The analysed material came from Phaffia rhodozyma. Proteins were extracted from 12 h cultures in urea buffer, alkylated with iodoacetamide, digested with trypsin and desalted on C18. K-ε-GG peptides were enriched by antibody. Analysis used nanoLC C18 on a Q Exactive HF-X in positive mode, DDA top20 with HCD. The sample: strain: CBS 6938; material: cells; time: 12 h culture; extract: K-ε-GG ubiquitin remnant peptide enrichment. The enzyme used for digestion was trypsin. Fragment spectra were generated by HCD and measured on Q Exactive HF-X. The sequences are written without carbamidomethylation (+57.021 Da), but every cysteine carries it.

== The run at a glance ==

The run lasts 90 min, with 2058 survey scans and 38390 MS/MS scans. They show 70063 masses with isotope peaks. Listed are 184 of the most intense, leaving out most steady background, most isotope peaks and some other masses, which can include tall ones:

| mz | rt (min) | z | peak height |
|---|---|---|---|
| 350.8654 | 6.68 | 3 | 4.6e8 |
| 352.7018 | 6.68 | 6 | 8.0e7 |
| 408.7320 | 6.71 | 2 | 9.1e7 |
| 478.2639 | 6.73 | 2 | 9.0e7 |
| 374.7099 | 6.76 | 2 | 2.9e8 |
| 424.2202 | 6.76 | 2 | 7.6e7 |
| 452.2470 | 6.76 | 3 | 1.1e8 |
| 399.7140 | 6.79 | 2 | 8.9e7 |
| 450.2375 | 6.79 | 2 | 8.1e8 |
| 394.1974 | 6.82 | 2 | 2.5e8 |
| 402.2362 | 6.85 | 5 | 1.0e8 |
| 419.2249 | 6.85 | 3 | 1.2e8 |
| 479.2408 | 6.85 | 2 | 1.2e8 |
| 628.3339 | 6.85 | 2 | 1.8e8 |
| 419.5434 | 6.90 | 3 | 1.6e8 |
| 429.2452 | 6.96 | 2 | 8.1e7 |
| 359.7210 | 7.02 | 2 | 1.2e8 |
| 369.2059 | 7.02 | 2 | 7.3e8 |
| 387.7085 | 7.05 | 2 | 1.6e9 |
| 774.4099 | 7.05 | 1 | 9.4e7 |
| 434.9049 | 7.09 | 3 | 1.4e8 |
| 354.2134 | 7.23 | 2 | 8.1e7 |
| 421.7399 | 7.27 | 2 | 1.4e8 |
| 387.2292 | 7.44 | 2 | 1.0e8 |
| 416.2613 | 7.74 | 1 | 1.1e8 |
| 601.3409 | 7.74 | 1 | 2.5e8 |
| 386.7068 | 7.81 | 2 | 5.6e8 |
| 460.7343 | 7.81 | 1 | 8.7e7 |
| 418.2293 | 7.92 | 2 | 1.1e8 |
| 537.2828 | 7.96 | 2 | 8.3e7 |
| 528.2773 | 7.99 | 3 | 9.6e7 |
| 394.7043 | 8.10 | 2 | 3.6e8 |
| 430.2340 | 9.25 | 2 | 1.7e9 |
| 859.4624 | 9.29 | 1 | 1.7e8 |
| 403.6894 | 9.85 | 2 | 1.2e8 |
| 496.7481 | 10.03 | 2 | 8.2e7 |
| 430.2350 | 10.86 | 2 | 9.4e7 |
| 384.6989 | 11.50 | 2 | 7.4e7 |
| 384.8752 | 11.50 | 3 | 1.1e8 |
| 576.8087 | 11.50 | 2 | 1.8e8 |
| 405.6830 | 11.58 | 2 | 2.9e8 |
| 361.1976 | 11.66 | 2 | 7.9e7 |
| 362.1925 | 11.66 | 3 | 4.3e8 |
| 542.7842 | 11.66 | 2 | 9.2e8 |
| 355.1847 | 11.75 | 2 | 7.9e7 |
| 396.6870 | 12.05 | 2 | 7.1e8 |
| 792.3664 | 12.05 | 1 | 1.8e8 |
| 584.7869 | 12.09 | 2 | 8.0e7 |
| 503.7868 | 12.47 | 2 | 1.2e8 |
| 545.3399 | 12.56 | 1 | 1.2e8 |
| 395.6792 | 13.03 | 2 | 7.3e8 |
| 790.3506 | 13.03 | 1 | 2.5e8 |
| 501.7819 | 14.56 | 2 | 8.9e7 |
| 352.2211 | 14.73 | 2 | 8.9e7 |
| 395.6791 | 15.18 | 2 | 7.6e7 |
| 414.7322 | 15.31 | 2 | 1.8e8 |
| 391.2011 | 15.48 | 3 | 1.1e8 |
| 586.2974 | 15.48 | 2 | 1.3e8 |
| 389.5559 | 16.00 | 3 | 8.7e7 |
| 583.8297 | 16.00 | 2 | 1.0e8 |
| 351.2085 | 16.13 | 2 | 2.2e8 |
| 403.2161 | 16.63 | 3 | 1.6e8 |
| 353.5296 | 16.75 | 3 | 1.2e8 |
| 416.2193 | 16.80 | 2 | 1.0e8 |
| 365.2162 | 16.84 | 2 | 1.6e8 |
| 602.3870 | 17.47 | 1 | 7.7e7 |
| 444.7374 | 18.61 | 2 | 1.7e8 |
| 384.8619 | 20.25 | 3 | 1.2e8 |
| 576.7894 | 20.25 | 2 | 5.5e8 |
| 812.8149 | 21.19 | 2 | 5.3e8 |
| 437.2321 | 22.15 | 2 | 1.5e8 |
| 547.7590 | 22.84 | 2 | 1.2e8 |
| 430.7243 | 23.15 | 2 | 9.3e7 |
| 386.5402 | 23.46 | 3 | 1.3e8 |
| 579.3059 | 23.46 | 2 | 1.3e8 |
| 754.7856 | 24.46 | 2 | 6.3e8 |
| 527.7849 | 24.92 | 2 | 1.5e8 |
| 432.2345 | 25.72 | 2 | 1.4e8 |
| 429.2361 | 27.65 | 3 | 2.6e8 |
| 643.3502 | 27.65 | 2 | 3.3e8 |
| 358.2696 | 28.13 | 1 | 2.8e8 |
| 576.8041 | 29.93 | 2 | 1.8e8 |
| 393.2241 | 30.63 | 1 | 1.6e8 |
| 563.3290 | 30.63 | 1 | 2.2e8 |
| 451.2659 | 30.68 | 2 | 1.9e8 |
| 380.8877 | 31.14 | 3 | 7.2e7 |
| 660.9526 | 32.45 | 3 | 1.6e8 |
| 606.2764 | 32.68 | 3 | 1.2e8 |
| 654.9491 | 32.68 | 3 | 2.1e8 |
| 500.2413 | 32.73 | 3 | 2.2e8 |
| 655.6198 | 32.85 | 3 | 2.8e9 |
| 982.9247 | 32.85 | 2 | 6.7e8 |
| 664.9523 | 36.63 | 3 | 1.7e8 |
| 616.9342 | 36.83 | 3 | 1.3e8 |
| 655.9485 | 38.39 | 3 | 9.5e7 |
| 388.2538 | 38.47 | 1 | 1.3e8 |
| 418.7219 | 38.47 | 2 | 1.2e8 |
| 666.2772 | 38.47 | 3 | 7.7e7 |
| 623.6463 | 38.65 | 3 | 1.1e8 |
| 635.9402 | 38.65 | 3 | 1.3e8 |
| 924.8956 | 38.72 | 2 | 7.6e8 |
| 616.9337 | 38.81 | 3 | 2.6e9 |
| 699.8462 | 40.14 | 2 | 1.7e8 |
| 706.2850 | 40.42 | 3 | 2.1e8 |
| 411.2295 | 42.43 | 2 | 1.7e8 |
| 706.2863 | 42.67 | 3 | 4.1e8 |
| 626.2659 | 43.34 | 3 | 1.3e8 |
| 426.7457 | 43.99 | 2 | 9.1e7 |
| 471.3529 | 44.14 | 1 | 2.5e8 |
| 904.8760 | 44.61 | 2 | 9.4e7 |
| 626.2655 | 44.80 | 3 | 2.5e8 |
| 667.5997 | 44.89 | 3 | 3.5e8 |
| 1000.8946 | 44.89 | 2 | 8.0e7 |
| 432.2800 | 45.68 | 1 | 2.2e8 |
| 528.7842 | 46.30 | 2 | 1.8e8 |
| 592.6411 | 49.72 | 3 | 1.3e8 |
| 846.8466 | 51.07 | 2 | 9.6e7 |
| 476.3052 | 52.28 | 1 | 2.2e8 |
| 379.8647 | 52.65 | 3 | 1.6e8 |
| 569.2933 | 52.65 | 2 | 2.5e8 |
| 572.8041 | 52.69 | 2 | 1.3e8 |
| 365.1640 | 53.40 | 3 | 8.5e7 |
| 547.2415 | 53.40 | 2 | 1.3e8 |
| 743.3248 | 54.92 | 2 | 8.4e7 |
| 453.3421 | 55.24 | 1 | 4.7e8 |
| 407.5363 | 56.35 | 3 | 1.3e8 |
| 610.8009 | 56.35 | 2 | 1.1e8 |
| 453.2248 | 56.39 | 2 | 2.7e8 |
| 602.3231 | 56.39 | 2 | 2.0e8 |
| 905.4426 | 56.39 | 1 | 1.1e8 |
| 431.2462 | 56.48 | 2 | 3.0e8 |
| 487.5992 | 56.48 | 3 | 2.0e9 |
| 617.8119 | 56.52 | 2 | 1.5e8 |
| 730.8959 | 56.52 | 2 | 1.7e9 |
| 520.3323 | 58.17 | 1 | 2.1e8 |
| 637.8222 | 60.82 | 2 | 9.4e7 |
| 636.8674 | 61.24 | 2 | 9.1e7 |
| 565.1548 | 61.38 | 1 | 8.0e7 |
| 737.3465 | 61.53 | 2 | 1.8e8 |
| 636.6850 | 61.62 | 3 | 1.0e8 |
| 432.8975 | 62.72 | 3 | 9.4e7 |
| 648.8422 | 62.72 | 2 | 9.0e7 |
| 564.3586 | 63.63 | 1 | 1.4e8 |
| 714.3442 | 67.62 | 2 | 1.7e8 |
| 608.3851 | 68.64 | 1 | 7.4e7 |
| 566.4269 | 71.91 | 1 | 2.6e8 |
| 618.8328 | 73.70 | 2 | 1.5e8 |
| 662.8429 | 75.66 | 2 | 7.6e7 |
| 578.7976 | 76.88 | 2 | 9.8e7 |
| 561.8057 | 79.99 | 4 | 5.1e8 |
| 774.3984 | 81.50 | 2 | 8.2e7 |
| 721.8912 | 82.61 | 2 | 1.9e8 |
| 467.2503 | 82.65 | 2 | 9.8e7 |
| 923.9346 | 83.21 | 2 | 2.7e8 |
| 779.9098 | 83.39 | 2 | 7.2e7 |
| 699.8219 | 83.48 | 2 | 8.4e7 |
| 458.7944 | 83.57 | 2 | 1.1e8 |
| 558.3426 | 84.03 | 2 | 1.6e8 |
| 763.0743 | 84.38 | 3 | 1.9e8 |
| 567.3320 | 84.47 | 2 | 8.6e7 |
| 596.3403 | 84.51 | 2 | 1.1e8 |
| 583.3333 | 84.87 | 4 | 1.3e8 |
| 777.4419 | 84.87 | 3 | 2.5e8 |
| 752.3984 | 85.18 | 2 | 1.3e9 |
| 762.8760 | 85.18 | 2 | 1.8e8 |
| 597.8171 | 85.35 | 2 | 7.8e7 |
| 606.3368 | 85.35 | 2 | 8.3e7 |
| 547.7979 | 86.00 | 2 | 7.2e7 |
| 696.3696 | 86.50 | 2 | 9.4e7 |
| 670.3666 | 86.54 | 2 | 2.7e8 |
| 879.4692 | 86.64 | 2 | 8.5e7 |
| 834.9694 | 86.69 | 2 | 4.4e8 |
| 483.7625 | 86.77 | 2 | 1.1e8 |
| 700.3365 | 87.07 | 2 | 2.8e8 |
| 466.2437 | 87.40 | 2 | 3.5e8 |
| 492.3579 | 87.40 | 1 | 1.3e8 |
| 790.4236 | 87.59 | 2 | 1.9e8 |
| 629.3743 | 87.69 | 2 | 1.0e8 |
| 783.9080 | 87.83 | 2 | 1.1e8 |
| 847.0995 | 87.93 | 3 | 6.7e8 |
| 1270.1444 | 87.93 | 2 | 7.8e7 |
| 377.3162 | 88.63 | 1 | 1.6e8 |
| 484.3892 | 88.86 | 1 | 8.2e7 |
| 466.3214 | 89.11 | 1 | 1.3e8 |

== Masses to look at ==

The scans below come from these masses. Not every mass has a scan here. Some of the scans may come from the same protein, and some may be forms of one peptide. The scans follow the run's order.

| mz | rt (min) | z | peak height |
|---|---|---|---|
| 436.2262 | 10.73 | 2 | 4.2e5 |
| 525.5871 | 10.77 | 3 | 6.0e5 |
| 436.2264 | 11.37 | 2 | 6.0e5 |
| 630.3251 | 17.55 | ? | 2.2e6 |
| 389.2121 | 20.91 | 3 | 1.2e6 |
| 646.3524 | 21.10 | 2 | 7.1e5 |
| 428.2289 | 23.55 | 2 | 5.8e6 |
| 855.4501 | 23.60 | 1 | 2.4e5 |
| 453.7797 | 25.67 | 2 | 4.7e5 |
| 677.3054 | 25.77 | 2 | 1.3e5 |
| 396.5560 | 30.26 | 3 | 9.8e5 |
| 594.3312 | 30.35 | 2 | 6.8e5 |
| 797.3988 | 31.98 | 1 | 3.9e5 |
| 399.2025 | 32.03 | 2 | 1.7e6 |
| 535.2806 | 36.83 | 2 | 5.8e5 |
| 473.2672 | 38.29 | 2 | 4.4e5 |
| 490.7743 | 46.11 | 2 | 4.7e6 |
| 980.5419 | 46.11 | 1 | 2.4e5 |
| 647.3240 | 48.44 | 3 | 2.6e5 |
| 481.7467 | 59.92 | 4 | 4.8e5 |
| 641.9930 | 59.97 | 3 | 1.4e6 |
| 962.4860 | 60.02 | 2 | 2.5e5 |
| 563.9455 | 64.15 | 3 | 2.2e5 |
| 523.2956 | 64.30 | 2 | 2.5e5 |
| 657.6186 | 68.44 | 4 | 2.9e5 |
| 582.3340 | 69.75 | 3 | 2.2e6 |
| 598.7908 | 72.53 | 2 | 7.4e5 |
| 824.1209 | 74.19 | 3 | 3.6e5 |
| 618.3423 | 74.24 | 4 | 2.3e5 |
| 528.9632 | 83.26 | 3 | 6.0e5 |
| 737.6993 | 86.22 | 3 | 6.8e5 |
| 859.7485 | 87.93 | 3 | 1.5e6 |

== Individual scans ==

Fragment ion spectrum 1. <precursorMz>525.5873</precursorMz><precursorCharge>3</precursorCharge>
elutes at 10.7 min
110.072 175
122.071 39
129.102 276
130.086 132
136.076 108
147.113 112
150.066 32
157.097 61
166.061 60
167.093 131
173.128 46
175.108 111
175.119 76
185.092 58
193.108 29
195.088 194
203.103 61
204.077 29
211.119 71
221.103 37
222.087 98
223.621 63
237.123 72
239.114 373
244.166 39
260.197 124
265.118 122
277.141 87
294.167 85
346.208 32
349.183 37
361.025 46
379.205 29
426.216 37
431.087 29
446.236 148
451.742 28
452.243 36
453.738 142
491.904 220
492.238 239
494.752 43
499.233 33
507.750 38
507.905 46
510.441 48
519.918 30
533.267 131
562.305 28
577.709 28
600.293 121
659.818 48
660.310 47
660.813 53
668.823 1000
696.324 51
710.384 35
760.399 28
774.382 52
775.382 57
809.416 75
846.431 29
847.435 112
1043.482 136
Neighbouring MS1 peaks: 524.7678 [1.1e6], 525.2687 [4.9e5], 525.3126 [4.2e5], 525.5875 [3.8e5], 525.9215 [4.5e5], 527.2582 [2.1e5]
Explained peaks: 175.119 [y1], 349.183 [y3], 446.236 [y4], 223.621 [y4 2+], 533.267 [y5], 696.324 [y6], 1043.482 [y9], 600.293 [y10 2+], 668.823 [y11 2+], 491.904 [y12 3+], 239.114 [b2], 659.818 [y11-H2O 2+], 660.310 [y11-NH3 2+], 221.103 [b2-H2O], 211.119 [a2], 157.097 [internal-PS-CO], 185.092 [internal-PS], 294.167 [internal-HR], 110.072 [immonium H], 136.076 [immonium Y], 492.238 [y12 3+ 13C], 660.813 [y11-NH3 2+ 13C]
Call: THHRPSYYSPSSR
P(correct): 99%
Alternative assignments: n/a
Source protein: isoleucine--tRNA ligase (A0A0F7SEW6, Phaffia rhodozyma)

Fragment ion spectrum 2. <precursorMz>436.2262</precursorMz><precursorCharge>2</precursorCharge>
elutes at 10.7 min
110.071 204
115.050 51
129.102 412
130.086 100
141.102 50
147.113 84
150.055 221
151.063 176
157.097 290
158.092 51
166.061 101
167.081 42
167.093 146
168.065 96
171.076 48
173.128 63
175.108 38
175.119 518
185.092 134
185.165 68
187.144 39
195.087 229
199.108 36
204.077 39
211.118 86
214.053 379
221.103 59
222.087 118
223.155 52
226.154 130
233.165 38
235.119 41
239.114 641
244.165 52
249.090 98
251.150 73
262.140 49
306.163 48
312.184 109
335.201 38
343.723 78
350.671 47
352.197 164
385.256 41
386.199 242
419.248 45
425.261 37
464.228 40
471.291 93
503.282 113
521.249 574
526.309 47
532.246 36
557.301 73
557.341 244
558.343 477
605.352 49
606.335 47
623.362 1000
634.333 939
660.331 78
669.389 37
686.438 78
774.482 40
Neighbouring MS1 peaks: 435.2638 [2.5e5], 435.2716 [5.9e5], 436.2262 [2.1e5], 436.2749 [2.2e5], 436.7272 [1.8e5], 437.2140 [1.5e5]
Explained peaks: 175.119 [y1], 425.261 [y3], 526.309 [y4], 623.362 [y5], 312.184 [y5 2+], 249.090 [b2], 158.092 [y1-NH3], 605.352 [y5-H2O], 606.335 [y5-NH3], 185.092 [b2-CH4SO], 352.197 [internal-TLH], 110.071 [immonium H]
Call: TM[Oxidation]PTLHR
P(correct): 95%
Alternative assignments: n/a
Source protein: Predicted membrane protein (A0A0F7STS9, Phaffia rhodozyma)

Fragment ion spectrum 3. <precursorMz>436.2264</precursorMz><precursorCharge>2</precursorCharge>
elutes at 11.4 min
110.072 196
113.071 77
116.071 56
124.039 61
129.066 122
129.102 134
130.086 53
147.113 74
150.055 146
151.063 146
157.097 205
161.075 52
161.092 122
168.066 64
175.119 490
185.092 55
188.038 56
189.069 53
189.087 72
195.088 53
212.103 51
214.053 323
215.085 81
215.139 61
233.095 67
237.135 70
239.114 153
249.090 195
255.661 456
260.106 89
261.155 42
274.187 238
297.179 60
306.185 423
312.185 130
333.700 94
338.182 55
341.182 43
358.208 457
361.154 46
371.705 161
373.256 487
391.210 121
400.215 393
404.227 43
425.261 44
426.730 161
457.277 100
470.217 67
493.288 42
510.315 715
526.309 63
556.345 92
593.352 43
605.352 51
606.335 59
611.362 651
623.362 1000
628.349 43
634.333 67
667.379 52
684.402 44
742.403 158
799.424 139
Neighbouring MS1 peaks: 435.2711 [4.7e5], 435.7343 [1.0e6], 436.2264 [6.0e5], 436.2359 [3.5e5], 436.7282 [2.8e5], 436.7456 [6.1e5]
Same precursor as scan 2. Shared peaks include that scan's b2, y1, y3, y4, y5 and y5 2+.
Explained peaks: 175.119 [y1], 425.261 [y3], 526.309 [y4], 623.362 [y5], 312.185 [y5 2+], 249.090 [b2], 605.352 [y5-H2O], 606.335 [y5-NH3], 185.092 [b2-CH4SO], 404.227 [parent-CH4SO 2+], 110.072 [immonium H]
Call: TM[Oxidation]PTLHR
P(correct): 95%
Alternative assignments: n/a
Source protein: Predicted membrane protein (A0A0F7STS9, Phaffia rhodozyma)

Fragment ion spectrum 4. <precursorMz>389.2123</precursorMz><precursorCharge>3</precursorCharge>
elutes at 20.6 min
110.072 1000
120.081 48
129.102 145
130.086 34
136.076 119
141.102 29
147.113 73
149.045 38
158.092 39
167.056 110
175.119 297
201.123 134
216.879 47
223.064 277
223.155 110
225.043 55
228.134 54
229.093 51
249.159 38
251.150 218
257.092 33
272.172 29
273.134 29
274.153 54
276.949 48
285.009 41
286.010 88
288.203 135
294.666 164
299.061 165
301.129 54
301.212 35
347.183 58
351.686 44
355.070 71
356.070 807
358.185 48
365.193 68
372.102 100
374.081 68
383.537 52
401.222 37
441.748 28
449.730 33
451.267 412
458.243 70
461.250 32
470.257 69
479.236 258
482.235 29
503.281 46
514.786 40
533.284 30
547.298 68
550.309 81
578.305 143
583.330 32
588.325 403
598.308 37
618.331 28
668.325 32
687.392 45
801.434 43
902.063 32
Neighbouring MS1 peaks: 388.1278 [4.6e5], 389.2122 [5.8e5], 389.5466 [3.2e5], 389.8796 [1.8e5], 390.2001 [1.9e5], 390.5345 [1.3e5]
Explained peaks: 175.119 [y1], 288.203 [y2], 451.267 [y3], 588.325 [y4], 294.666 [y4 2+], 687.392 [y5], 801.434 [y6], 401.222 [y6 2+], 458.243 [y7 2+], 514.786 [y8 2+], 251.150 [b2], 365.193 [b3], 479.236 [b4], 578.305 [b5], 358.185 [b6 2+], 158.092 [y1-NH3], 449.730 [y7-NH3 2+], 347.183 [b3-H2O], 223.155 [a2], 550.309 [a5], 383.537 [parent-NH3 3+], 228.134 [internal-LN], 229.093 [internal-NN], 273.134 [internal-HY-CO], 301.129 [internal-HY], 110.072 [immonium H], 136.076 [immonium Y]
Call: HLNNVHYLR
P(correct): 99%
Alternative assignments: n/a
Source protein: Thioesterase/thiol ester dehydrase-isomerase (A0A0F7SVM4, Phaffia rhodozyma)

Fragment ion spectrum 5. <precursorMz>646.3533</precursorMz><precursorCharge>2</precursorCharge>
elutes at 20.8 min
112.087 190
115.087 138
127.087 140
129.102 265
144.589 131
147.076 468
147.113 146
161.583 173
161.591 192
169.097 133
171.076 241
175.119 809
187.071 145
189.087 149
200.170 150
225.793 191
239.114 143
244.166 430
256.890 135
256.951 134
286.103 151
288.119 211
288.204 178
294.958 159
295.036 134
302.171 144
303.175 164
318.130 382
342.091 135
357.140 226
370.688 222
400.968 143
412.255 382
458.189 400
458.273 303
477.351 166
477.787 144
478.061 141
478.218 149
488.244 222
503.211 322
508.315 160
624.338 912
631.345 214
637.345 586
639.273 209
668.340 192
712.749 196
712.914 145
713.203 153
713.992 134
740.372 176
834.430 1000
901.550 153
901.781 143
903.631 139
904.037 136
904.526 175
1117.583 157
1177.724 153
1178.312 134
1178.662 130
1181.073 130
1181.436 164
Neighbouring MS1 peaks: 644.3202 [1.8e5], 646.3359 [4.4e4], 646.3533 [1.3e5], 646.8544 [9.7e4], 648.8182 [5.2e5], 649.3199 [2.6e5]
Explained peaks: 175.119 [y1], 288.204 [y2], 834.430 [y8], 189.087 [b2], 302.171 [b3], 458.273 [b4], 1117.583 [b11], 171.076 [b2-H2O], 637.345 [parent-H2O 2+], 112.087 [immonium R-NH3]
Call: TSLRPTSSSSIR
P(correct): 55%
Alternative assignments: n/a
Source protein: Transcriptional regulators binding to the GC-rich sequences (A0A0F7SGU3, Phaffia rhodozyma), if the peptide is right

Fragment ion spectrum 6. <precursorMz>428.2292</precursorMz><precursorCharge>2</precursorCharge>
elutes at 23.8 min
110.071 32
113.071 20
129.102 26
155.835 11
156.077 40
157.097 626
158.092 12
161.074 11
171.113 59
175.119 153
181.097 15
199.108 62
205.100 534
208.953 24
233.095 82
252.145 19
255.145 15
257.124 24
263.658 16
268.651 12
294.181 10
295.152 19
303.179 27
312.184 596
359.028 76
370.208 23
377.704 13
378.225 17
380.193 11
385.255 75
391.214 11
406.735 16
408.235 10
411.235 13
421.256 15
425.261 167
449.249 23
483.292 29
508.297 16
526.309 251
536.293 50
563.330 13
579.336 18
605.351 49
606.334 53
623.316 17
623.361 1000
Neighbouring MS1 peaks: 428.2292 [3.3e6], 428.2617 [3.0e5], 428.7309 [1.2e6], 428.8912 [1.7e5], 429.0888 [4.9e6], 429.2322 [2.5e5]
Against scan 2, the neutral mass is about 15.99 Da lighter. Recurring here: that scan's y1, y3, y4, y5 and y5 2+. Moved by the same mass: scan 2's b2 to 233.095.
Explained peaks: 175.119 [y1], 425.261 [y3], 526.309 [y4], 263.658 [y4 2+], 623.361 [y5], 312.184 [y5 2+], 377.704 [y6 2+], 233.095 [b2], 158.092 [y1-NH3], 295.152 [y2-NH3], 408.235 [y3-NH3], 508.297 [y4-H2O], 255.145 [y4-NH3 2+], 605.351 [y5-H2O], 606.334 [y5-NH3], 303.179 [y5-H2O 2+], 205.100 [a2], 171.113 [internal-PT-CO], 181.097 [internal-PT-H2O], 199.108 [internal-PT], 449.249 [internal-PTLH], 110.071 [immonium H]
Call: TMPTLHR
P(correct): 95%
Alternative assignments: n/a
Source protein: Predicted membrane protein (A0A0F7STS9, Phaffia rhodozyma)

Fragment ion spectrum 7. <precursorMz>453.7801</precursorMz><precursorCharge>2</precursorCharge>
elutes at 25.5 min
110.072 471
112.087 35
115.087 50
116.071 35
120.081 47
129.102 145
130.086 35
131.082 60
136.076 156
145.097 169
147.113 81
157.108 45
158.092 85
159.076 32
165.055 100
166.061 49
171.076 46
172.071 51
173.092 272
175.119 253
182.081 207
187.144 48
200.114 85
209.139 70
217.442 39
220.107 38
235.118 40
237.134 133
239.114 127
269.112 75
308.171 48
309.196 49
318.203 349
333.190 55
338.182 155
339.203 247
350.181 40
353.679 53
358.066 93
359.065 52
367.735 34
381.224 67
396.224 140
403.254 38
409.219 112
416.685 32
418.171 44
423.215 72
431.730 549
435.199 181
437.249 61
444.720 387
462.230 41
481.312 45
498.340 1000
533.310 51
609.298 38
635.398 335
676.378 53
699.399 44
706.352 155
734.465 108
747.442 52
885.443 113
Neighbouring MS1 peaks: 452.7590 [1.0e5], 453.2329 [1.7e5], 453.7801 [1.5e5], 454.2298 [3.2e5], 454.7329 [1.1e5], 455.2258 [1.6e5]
Explained peaks: 175.119 [y1], 498.340 [y4], 635.398 [y5], 318.203 [y5 2+], 734.465 [y6], 367.735 [y6 2+], 403.254 [y7 2+], 173.092 [b2], 409.219 [b4], 157.108 [y1-H2O], 158.092 [y1-NH3], 481.312 [y4-NH3], 145.097 [a2], 381.224 [a4], 209.139 [internal-VH-CO], 235.118 [internal-HP], 237.134 [internal-VH], 308.171 [internal-AVH], 110.072 [immonium H], 112.087 [immonium R-NH3]
Call: TAVHPLLR
P(correct): 99%
Alternative assignments: n/a
Source protein: Zn-finger transcription factor (A0A0F7SRD9, Phaffia rhodozyma)

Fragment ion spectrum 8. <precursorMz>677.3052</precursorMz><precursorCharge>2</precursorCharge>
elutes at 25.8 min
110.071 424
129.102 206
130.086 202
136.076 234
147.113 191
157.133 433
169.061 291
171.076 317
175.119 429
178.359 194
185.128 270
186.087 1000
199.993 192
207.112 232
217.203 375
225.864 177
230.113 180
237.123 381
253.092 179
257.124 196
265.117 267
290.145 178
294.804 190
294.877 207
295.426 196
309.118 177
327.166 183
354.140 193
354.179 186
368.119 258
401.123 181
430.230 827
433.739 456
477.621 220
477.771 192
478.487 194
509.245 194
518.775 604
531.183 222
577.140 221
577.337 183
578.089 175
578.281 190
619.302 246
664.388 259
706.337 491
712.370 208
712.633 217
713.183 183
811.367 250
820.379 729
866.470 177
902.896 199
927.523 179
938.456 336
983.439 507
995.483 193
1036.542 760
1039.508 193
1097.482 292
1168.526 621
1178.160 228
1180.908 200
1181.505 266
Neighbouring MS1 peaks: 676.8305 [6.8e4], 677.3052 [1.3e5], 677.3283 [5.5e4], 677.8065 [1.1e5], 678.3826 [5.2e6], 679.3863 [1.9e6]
Explained peaks: 175.119 [y1], 290.145 [y2], 619.302 [y5], 706.337 [y6], 820.379 [y7], 983.439 [y8], 1097.482 [y9], 1168.526 [y10], 186.087 [b2], 257.124 [b3], 169.061 [b2-NH3], 354.140 [b4-NH3], 136.076 [immonium Y]
Call: GQANYNSSEIDR
P(correct): 99%
Alternative assignments: n/a
Source protein: Glutamate 5-kinase (A0A0F7SXF2, Phaffia rhodozyma)

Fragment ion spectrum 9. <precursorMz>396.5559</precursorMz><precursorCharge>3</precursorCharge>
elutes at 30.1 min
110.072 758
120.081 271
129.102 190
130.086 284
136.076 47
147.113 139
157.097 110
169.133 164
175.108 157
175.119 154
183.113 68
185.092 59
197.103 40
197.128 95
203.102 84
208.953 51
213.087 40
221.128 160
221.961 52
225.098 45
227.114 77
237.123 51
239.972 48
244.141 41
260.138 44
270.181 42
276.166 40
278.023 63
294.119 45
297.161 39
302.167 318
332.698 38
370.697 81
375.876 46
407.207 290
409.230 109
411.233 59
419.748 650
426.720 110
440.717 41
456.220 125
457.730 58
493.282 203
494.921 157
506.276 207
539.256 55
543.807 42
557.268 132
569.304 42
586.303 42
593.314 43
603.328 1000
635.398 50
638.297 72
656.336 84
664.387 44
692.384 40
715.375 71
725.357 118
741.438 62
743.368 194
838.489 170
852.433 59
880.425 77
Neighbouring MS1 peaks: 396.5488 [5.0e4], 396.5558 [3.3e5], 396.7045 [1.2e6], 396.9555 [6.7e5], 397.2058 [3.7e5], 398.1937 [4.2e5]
Explained peaks: 147.113 [y1], 741.438 [y6], 838.489 [y7], 419.748 [y7 2+], 493.282 [y8 2+], 543.807 [y9 2+], 203.102 [b2], 129.102 [y1-H2O], 130.086 [y1-NH3], 411.233 [y7-NH3 2+], 185.092 [b2-H2O], 557.268 [b5-H2O], 175.108 [a2], 593.314 [internal-PQRPN], 692.384 [internal-PQRPNV], 120.081 [immonium F]
Call: TTFPQRPNVK
P(correct): 99%
Alternative assignments: n/a
Source protein: isoleucine--tRNA ligase (A0A0F7SEW6, Phaffia rhodozyma)

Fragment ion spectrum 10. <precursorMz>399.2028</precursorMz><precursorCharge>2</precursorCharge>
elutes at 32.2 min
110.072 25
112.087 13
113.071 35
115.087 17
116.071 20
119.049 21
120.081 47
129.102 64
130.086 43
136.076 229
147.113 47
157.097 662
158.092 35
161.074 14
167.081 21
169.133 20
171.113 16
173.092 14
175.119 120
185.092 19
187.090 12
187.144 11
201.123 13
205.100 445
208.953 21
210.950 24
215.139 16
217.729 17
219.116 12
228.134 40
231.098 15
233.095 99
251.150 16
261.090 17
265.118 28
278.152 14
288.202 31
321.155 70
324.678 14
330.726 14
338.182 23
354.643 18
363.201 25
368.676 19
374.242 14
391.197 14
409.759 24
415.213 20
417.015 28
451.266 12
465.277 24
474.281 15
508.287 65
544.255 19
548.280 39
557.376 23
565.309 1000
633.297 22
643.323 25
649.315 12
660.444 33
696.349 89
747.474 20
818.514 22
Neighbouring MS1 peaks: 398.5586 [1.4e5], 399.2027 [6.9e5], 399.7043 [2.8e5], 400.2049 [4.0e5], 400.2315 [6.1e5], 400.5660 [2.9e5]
Explained peaks: 175.119 [y1], 338.182 [y2], 451.266 [y3], 508.287 [y4], 565.309 [y5], 696.349 [y6], 233.095 [b2], 158.092 [y1-NH3], 321.155 [y2-NH3], 548.280 [y5-NH3], 205.100 [a2], 171.113 [internal-GL], 228.134 [internal-GGL], 391.197 [internal-GGLY], 112.087 [immonium R-NH3], 136.076 [immonium Y]
Call: TMGGLYR
P(correct): 99%
Alternative assignments: n/a
Source protein: isoleucine--tRNA ligase (A0A0F7SEW6, Phaffia rhodozyma)

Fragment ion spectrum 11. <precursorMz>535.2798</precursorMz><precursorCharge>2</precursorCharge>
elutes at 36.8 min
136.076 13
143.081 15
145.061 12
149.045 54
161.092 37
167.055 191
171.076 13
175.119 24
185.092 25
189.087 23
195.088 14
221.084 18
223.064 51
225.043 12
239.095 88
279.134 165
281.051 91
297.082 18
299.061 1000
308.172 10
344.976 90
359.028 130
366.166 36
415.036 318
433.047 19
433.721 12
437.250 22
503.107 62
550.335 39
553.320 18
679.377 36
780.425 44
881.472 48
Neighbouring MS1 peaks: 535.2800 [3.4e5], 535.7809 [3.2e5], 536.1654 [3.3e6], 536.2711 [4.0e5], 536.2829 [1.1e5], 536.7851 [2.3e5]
Explained peaks: 175.119 [y1], 437.250 [y3], 550.335 [y4], 679.377 [y5], 780.425 [y6], 881.472 [y7], 189.087 [b2], 171.076 [b2-H2O], 161.092 [a2], 136.076 [immonium Y]
Call: TSTTELYVR
P(correct): 90%
Alternative assignments: n/a
Source protein: isoleucine--tRNA ligase (A0A0F7SEW6, Phaffia rhodozyma)

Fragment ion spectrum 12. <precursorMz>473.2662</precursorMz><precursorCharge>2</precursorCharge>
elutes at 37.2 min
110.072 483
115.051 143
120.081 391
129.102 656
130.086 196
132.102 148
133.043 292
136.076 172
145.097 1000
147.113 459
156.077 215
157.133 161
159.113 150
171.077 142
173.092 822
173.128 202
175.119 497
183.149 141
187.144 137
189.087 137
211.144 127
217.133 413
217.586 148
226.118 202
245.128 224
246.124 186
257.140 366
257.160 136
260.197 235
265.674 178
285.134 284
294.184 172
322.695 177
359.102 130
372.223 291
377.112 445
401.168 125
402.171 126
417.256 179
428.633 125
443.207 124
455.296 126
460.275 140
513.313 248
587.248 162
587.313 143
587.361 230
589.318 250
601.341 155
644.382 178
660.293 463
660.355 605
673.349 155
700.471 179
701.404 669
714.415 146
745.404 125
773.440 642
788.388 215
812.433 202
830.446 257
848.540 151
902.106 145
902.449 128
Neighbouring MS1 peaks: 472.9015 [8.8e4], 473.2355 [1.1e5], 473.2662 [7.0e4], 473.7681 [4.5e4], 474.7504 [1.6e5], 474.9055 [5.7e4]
Explained peaks: 147.113 [y1], 260.197 [y2], 460.275 [y4], 589.318 [y5], 660.355 [y6], 773.440 [y7], 173.092 [b2], 129.102 [y1-H2O], 130.086 [y1-NH3], 145.097 [a2], 401.168 [internal-AEAE]
Call: TALAEAELK
P(correct): 99%
Alternative assignments: n/a
Source protein: isoleucine--tRNA ligase (A0A0F7SEW6, Phaffia rhodozyma)

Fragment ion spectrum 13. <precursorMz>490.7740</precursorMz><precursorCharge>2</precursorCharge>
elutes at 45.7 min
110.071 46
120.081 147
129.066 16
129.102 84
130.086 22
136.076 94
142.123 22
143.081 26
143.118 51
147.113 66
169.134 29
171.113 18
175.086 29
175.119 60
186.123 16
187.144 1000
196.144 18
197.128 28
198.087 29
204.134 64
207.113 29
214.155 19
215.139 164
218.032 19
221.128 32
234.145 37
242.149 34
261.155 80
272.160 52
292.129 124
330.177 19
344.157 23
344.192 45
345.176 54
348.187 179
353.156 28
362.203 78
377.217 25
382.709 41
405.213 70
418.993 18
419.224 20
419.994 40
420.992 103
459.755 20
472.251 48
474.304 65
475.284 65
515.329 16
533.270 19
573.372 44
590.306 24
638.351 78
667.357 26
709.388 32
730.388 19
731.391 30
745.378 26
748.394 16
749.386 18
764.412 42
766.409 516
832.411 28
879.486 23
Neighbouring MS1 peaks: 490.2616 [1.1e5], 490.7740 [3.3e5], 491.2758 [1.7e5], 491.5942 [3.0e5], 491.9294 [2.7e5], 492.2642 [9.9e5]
Explained peaks: 147.113 [y1], 234.145 [y2], 362.203 [y3], 475.284 [y4], 638.351 [y5], 709.388 [y6], 766.409 [y7], 879.486 [y8], 215.139 [b2], 272.160 [b3], 129.102 [y1-H2O], 130.086 [y1-NH3], 344.192 [y3-H2O], 345.176 [y3-NH3], 748.394 [y7-H2O], 749.386 [y7-NH3], 197.128 [b2-H2O], 187.144 [a2], 129.066 [internal-GA], 143.118 [internal-LG-CO], 171.113 [internal-LG], 214.155 [internal-LQ-CO], 242.149 [internal-LQ], 292.129 [internal-GAY], 405.213 [internal-YLQ], 136.076 [immonium Y]
Call: TLGAYLQSK
P(correct): 99%
Alternative assignments: n/a
Source protein: Phosphatidate cytidylyltransferase (A0A0F7SGJ0, Phaffia rhodozyma)

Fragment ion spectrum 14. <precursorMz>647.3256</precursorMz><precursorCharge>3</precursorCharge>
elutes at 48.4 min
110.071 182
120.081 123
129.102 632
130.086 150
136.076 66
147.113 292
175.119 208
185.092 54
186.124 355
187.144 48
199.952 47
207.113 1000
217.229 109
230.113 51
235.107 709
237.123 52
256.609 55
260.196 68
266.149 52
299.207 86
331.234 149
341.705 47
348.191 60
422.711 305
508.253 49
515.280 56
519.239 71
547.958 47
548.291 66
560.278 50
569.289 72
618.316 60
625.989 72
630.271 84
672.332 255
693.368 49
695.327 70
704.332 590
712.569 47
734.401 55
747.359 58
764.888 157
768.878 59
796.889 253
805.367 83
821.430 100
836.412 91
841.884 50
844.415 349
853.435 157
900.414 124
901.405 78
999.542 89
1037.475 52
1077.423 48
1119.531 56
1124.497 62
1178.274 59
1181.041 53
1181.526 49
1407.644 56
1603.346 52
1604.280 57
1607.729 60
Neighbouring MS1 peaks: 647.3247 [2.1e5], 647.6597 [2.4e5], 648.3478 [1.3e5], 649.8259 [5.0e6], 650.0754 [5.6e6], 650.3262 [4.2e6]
Explained peaks: 147.113 [y1], 260.196 [y2], 331.234 [y3], 900.414 [y8], 1037.475 [y9], 519.239 [y9 2+], 1124.497 [y10], 1407.644 [y13], 704.332 [y13 2+], 796.889 [y15 2+], 853.435 [y16 2+], 569.289 [y16 3+], 618.316 [y17 3+], 235.107 [b2], 348.191 [b3], 805.367 [b15 2+], 129.102 [y1-H2O], 130.086 [y1-NH3], 836.412 [y8-CH4SO], 672.332 [y13-CH4SO 2+], 695.327 [y13-H2O 2+], 764.888 [y15-CH4SO 2+], 821.430 [y16-CH4SO 2+], 207.113 [a2], 625.989 [parent-CH4SO 3+], 185.092 [internal-PS], 186.124 [internal-GK], 299.207 [internal-IGK], 508.253 [internal-PSVSH], 110.071 [immonium H], 120.081 [immonium F], 136.076 [immonium Y]
Call: SFIGKPSVSHGSM[Oxidation]YDALK
P(correct): 99%
Alternative assignments: n/a
Source protein: Phosphatidate cytidylyltransferase (A0A0F7SGJ0, Phaffia rhodozyma)

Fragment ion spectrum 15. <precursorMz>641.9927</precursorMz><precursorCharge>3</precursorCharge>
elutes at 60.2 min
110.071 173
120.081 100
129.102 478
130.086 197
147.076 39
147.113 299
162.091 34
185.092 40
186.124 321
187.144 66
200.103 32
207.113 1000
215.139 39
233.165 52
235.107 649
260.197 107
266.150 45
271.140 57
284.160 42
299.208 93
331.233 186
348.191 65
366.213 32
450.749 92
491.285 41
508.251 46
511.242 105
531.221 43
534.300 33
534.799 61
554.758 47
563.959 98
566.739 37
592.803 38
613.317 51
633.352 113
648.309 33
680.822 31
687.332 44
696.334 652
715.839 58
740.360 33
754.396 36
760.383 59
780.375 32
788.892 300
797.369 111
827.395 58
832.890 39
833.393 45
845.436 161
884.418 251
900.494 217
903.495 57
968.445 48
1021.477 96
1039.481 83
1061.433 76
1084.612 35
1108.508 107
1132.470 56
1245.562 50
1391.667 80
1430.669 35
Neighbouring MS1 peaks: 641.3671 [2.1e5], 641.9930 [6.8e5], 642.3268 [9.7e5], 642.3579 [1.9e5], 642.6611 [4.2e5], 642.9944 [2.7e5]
Compared with scan 14, this peptide measures about 16.00 Da lighter. Shared peaks include scan 14's b2, b3, y1, y2 and y3. Shifted by that mass, divided by the ion's charge: that scan's b15 2+ to 797.369, y8 to 884.418, y9 to 1021.477, y9 2+ to 511.242, y10 to 1108.508.
Explained peaks: 147.113 [y1], 260.197 [y2], 331.233 [y3], 740.360 [y6], 827.395 [y7], 884.418 [y8], 1021.477 [y9], 511.242 [y9 2+], 1108.508 [y10], 554.758 [y10 2+], 1391.667 [y13], 696.334 [y13 2+], 760.383 [y14 2+], 788.892 [y15 2+], 845.436 [y16 2+], 563.959 [y16 3+], 235.107 [b2], 348.191 [b3], 903.495 [b9], 592.803 [b12 2+], 797.369 [b15 2+], 832.890 [b16 2+], 129.102 [y1-H2O], 130.086 [y1-NH3], 687.332 [y13-H2O 2+], 780.375 [y15-NH3 2+], 207.113 [a2], 185.092 [internal-PS], 186.124 [internal-GK], 266.150 [internal-PSV-H2O], 284.160 [internal-PSV], 299.208 [internal-IGK], 508.251 [internal-PSVSH], 110.071 [immonium H], 120.081 [immonium F], 833.393 [b16 2+ 13C]
Call: SFIGKPSVSHGSMYDALK
P(correct): 99%
Alternative assignments: n/a
Source protein: Phosphatidate cytidylyltransferase (A0A0F7SGJ0, Phaffia rhodozyma)

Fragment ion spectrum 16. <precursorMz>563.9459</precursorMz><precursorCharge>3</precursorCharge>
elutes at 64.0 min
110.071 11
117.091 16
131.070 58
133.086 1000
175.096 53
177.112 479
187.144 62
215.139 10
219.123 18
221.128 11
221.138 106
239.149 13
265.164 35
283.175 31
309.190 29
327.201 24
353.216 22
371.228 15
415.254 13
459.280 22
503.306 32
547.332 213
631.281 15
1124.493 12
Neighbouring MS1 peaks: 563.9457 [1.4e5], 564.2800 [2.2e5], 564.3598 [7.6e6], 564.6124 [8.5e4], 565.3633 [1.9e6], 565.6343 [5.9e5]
Explained peaks: 1124.493 [y10], 631.281 [y11 2+], 215.139 [b2], 187.144 [a2], 110.071 [immonium H]
Call: TIITHGMVLDDSMEK
P(correct): 60%
Alternative assignments: n/a
Source protein: isoleucine--tRNA ligase (A0A0F7SEW6, Phaffia rhodozyma), if the peptide is right

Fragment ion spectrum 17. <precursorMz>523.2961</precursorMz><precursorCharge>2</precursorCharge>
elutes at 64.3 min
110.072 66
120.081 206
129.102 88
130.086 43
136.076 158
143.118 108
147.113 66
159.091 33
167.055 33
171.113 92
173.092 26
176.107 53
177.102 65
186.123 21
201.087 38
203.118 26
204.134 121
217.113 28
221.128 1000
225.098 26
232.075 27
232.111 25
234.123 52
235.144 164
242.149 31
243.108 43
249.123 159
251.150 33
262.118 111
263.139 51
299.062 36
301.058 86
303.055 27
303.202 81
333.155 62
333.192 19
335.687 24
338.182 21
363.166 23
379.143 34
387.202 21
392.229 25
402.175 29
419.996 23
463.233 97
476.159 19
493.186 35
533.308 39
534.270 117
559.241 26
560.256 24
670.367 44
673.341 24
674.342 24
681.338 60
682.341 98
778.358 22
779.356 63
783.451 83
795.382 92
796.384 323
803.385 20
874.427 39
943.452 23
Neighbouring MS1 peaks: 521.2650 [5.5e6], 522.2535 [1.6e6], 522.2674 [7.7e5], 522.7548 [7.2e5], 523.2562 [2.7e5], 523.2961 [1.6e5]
Explained peaks: 147.113 [y1], 333.192 [y2], 533.308 [y4], 670.367 [y5], 335.687 [y5 2+], 783.451 [y6], 392.229 [y6 2+], 263.139 [b2], 129.102 [y1-H2O], 130.086 [y1-NH3], 235.144 [a2], 110.072 [immonium H], 136.076 [immonium Y], 159.091 [immonium W]
Call: YVLHSLWK
P(correct): 99%
Alternative assignments: n/a
Source protein: isoleucine--tRNA ligase (A0A0F7SEW6, Phaffia rhodozyma)
Probable second peptide in the scan: TFNFACVGK [z=2] - 204.134 [y2], 249.123 [b2], 303.202 [y3], 363.166 [b3], 463.233 [y4], 534.270 [y5], 681.338 [y6], 795.382 [y7]

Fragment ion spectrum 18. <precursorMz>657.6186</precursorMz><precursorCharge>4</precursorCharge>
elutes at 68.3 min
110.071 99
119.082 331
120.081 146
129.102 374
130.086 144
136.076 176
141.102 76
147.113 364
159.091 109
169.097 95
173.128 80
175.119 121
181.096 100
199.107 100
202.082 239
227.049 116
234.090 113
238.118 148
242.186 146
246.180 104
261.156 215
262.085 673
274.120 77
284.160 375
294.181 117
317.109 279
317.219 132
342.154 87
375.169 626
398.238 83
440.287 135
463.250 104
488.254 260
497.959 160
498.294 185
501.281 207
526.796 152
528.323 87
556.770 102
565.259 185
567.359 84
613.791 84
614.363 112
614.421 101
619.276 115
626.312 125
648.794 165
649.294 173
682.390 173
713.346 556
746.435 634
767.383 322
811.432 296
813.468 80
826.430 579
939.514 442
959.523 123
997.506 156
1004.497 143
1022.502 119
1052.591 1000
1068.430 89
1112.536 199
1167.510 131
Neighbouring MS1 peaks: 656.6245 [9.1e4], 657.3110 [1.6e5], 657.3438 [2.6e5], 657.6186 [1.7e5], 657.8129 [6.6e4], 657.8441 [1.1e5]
Explained peaks: 175.119 [y1], 528.323 [y4], 1052.591 [y10], 526.796 [y10 2+], 746.435 [y14 2+], 497.959 [y14 3+], 342.154 [b3], 767.383 [b7], 1022.502 [b10], 1004.497 [b10-H2O], 440.287 [internal-PTLK], 110.071 [immonium H], 120.081 [immonium F], 498.294 [y14 3+ 13C]
Call: GFHPTNLPASLPTLKPAGPTTPQKR picked at isotope +1
P(correct): 90%
Alternative assignments: n/a
Source protein: Phosphatidate cytidylyltransferase (A0A0F7SGJ0, Phaffia rhodozyma)

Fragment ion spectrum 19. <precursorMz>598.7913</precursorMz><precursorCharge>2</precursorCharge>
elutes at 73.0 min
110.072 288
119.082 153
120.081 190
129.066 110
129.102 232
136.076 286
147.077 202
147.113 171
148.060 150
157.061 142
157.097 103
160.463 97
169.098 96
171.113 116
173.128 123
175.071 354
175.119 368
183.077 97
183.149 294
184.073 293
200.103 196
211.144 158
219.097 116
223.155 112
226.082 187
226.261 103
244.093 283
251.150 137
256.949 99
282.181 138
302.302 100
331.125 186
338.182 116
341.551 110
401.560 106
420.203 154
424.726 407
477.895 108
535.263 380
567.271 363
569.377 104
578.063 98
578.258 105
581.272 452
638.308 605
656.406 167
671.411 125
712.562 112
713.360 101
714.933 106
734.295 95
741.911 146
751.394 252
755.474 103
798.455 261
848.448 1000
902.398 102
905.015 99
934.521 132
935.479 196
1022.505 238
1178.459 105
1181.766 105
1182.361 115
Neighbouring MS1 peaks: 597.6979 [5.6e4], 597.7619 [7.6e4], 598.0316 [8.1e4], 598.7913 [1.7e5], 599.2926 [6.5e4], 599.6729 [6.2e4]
Explained peaks: 175.119 [y1], 420.203 [y3], 567.271 [y4], 638.308 [y5], 751.394 [y6], 848.448 [y7], 424.726 [y7 2+], 935.479 [y8], 1022.505 [y9], 175.071 [b2], 157.061 [b2-H2O], 244.093 [b3-H2O], 331.125 [b4-H2O], 147.077 [a2], 183.149 [internal-PL-CO], 211.144 [internal-PL], 282.181 [internal-PLA], 120.081 [immonium F]
Call: SSSSPLAFMNR
P(correct): 99%
Alternative assignments: n/a
Source protein: Predicted membrane protein (A0A0F7STS9, Phaffia rhodozyma)

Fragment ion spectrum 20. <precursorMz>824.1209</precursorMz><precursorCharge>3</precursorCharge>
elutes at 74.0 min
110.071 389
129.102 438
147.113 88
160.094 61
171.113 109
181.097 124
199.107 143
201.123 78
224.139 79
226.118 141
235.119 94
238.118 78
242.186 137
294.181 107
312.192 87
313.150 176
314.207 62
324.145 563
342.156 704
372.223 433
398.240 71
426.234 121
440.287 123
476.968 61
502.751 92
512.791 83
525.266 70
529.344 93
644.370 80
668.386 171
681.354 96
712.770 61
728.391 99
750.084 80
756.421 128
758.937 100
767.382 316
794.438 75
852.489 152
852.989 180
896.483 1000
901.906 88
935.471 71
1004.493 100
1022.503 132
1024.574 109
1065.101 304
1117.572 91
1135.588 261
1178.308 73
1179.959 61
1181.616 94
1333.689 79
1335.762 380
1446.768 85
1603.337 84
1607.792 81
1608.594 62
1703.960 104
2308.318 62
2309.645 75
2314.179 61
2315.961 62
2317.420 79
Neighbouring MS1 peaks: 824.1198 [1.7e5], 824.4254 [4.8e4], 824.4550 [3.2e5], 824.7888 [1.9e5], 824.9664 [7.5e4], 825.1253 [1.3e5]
Explained peaks: 147.113 [y1], 372.223 [y3], 728.391 [y7], 896.483 [y9], 1024.574 [y10], 512.791 [y10 2+], 1335.762 [y13], 668.386 [y13 2+], 1703.960 [y17], 852.489 [y17 2+], 1065.101 [y21 2+], 342.156 [b3], 767.382 [b7], 935.471 [b9], 1022.503 [b10], 1135.588 [b11], 1333.689 [b13], 1446.768 [b14], 129.102 [y1-H2O], 324.145 [b3-H2O], 1004.493 [b10-H2O], 502.751 [b10-H2O 2+], 1117.572 [b11-H2O], 171.113 [internal-PT-CO], 181.097 [internal-PT-H2O], 199.107 [internal-PT], 201.123 [internal-SL], 226.118 [internal-PQ], 235.119 [internal-HP], 242.186 [internal-LK], 294.181 [internal-LPT-H2O], 312.192 [internal-LPT], 313.150 [internal-PTN], 426.234 [internal-PTNL], 440.287 [internal-PTLK], 525.266 [internal-PTTPQ], 110.071 [immonium H], 852.989 [y17 2+ 13C]
Call: GFHPTNLPASLPTLKPAGPTTPQK
P(correct): 90%
Alternative assignments: n/a
Source protein: Phosphatidate cytidylyltransferase (A0A0F7SGJ0, Phaffia rhodozyma)

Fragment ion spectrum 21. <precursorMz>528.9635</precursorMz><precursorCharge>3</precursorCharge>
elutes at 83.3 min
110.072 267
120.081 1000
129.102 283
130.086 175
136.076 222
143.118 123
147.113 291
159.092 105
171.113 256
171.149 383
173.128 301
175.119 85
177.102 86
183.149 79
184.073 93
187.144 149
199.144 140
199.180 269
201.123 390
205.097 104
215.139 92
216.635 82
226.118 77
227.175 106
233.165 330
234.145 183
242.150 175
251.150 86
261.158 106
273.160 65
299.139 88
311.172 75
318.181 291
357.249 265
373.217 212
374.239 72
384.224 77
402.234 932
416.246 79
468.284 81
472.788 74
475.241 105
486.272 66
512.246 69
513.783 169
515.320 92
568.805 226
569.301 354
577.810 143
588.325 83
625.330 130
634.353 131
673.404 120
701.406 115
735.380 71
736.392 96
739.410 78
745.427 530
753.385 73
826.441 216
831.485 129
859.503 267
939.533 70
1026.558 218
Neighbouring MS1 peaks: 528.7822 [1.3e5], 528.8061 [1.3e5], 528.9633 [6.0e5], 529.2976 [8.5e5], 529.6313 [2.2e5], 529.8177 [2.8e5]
Explained peaks: 147.113 [y1], 234.145 [y2], 402.234 [y4], 515.320 [y5], 739.410 [y7], 826.441 [y8], 939.533 [y9], 1026.558 [y10], 513.783 [y10 2+], 577.810 [y11 2+], 634.353 [y12 2+], 736.392 [y14 2+], 171.113 [b2], 318.181 [b3], 129.102 [y1-H2O], 130.086 [y1-NH3], 384.224 [y4-H2O], 568.805 [y11-H2O 2+], 569.301 [y11-NH3 2+], 143.118 [a2], 173.128 [internal-SL-CO], 177.102 [internal-GF-CO], 201.123 [internal-SL], 205.097 [internal-GF], 233.165 [internal-FI-CO], 242.150 [internal-IQ], 251.150 [internal-HI], 261.158 [internal-FI], 110.072 [immonium H], 120.081 [immonium F]
Call: LGFIQSLSSHIPASK
P(correct): 99%
Alternative assignments: n/a
Source protein: Thioesterase/thiol ester dehydrase-isomerase (A0A0F7SVM4, Phaffia rhodozyma)

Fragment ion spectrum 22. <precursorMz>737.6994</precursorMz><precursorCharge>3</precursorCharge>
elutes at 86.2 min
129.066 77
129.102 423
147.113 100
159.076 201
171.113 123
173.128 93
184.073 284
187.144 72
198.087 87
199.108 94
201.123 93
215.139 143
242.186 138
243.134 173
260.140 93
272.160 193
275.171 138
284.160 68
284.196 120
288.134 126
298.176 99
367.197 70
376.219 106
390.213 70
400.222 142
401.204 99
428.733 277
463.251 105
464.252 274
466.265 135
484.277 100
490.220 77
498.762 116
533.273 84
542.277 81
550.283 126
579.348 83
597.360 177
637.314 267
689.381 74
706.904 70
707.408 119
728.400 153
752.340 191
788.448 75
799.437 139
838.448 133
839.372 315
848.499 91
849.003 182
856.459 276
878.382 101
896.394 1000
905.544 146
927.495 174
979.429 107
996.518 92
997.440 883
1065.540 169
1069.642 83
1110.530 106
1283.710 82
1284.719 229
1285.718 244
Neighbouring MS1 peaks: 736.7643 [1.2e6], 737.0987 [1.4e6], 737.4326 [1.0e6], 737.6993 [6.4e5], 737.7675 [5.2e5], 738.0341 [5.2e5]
Explained peaks: 147.113 [y1], 275.171 [y3], 376.219 [y4], 463.251 [y5], 550.283 [y6], 637.314 [y7], 752.340 [y8], 839.372 [y9], 896.394 [y10], 997.440 [y11], 1110.530 [y12], 199.108 [b2], 298.176 [b3], 484.277 [b5], 597.360 [b6], 728.400 [b7], 799.437 [b8], 856.459 [b9], 927.495 [b10], 129.102 [y1-H2O], 201.123 [y2-NH3], 878.382 [y10-H2O], 979.429 [y11-H2O], 490.220 [y11-H2O 2+], 367.197 [b4-H2O], 466.265 [b5-H2O], 579.348 [b6-H2O], 838.448 [b9-H2O], 996.518 [b11-H2O], 171.113 [a2], 129.066 [internal-AG], 187.144 [internal-LT-CO], 215.139 [internal-LT], 284.160 [internal-PVS]
Call: TPVSVLMAGASSLTGSDSSSTGAK
P(correct): 98%
Alternative assignments: n/a
Source protein: Predicted membrane protein (A0A0F7STS9, Phaffia rhodozyma)
Probable second peptide in the scan: SALELGIIKPGQTIVAVQGWK [z=3] - 159.076 [b2], 272.160 [b3], 390.213 [y3], 401.204 [b4], 1283.710 [y12]

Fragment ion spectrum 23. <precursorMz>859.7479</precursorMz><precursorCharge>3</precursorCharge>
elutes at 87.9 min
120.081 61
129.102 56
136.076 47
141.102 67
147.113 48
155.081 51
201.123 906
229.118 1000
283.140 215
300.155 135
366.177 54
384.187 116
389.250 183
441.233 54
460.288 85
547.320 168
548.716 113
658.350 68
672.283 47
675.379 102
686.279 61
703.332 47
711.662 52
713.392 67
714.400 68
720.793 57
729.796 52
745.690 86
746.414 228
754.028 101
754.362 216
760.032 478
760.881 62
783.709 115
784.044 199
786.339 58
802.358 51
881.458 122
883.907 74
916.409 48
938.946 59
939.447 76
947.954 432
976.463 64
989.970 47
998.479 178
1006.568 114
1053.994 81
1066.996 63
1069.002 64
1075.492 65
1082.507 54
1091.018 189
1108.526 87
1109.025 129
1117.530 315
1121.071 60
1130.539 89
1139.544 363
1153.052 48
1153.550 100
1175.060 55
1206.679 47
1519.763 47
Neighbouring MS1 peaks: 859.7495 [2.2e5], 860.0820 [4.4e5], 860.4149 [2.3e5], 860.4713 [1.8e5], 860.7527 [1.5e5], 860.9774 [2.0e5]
Explained peaks: nothing assigned
Call: no confident match

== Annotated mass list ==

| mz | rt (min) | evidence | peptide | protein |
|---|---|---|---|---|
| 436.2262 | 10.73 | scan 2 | TM[Oxidation]PTLHR | Predicted membrane protein (A0A0F7STS9) |
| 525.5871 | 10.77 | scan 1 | THHRPSYYSPSSR | isoleucine--tRNA ligase (A0A0F7SEW6) |
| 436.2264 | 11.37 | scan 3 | TM[Oxidation]PTLHR | Predicted membrane protein (A0A0F7STS9) |
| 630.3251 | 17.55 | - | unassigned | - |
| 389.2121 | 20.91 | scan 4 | HLNNVHYLR | Thioesterase/thiol ester dehydrase-isomerase (A0A0F7SVM4) |
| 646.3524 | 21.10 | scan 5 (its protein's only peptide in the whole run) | TSLRPTSSSSIR (uncertain) | Transcriptional regulators binding to the GC-rich sequences (A0A0F7SGU3), if the peptide is right (rests on one peptide) |
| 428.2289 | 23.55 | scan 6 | TMPTLHR | Predicted membrane protein (A0A0F7STS9) |
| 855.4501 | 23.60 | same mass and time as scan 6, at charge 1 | TMPTLHR | Predicted membrane protein (A0A0F7STS9) |
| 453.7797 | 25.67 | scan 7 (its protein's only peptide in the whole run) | TAVHPLLR | Zn-finger transcription factor (A0A0F7SRD9) (rests on one peptide) |
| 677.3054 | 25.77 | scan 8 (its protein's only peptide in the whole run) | GQANYNSSEIDR | Glutamate 5-kinase (A0A0F7SXF2) (rests on one peptide) |
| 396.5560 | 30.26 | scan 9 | TTFPQRPNVK | isoleucine--tRNA ligase (A0A0F7SEW6) |
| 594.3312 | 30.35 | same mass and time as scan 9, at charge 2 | TTFPQRPNVK | isoleucine--tRNA ligase (A0A0F7SEW6) |
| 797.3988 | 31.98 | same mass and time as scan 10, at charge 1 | TMGGLYR | isoleucine--tRNA ligase (A0A0F7SEW6) |
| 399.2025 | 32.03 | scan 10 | TMGGLYR | isoleucine--tRNA ligase (A0A0F7SEW6) |
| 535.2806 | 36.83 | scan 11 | TSTTELYVR | isoleucine--tRNA ligase (A0A0F7SEW6) |
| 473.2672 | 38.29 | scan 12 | TALAEAELK | isoleucine--tRNA ligase (A0A0F7SEW6) |
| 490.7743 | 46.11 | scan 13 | TLGAYLQSK | Phosphatidate cytidylyltransferase (A0A0F7SGJ0) |
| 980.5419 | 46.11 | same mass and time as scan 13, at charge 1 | TLGAYLQSK | Phosphatidate cytidylyltransferase (A0A0F7SGJ0) |
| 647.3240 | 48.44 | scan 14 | SFIGKPSVSHGSM[Oxidation]YDALK | Phosphatidate cytidylyltransferase (A0A0F7SGJ0) |
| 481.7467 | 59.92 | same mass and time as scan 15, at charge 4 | SFIGKPSVSHGSMYDALK | Phosphatidate cytidylyltransferase (A0A0F7SGJ0) |
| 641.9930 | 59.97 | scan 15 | SFIGKPSVSHGSMYDALK | Phosphatidate cytidylyltransferase (A0A0F7SGJ0) |
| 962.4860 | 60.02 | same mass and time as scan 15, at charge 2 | SFIGKPSVSHGSMYDALK | Phosphatidate cytidylyltransferase (A0A0F7SGJ0) |
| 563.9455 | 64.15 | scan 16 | TIITHGMVLDDSMEK (uncertain) | isoleucine--tRNA ligase (A0A0F7SEW6), if the peptide is right |
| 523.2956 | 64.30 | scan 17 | YVLHSLWK | isoleucine--tRNA ligase (A0A0F7SEW6) |
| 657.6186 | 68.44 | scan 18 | GFHPTNLPASLPTLKPAGPTTPQKR picked at isotope +1 | Phosphatidate cytidylyltransferase (A0A0F7SGJ0) |
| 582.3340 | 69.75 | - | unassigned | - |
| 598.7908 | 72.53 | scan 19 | SSSSPLAFMNR | Predicted membrane protein (A0A0F7STS9) |
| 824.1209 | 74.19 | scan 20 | GFHPTNLPASLPTLKPAGPTTPQK | Phosphatidate cytidylyltransferase (A0A0F7SGJ0) |
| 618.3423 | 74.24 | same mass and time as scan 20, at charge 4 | GFHPTNLPASLPTLKPAGPTTPQK | Phosphatidate cytidylyltransferase (A0A0F7SGJ0) |
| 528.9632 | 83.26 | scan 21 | LGFIQSLSSHIPASK | Thioesterase/thiol ester dehydrase-isomerase (A0A0F7SVM4) |
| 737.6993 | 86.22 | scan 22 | TPVSVLMAGASSLTGSDSSSTGAK | Predicted membrane protein (A0A0F7STS9) |
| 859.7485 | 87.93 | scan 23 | unassigned | - |

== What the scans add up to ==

- Scans 1, 9, 10, 11, 12 and 17: 6 peptides of isoleucine--tRNA ligase (A0A0F7SEW6, Phaffia rhodozyma). These scans cover residues 82-91, 101-107, 250-271, 846-853 and 1055-1063 of its 1089 residues. Scan 16 may belong here too.
- Scans 2, 3, 6, 19 and 22: 3 peptides of Predicted membrane protein (A0A0F7STS9, Phaffia rhodozyma). These scans cover residues 61-71, 76-82 and 98-121 of its 334 residues.
- Scans 4 and 21: 2 peptides of Thioesterase/thiol ester dehydrase-isomerase (A0A0F7SVM4, Phaffia rhodozyma). These scans cover residues 136-144 and 151-165 of its 270 residues.
- Scans 13, 14, 15, 18 and 20: 4 peptides of Phosphatidate cytidylyltransferase (A0A0F7SGJ0, Phaffia rhodozyma). These scans cover residues 15-32, 213-237 and 660-668 of its 672 residues.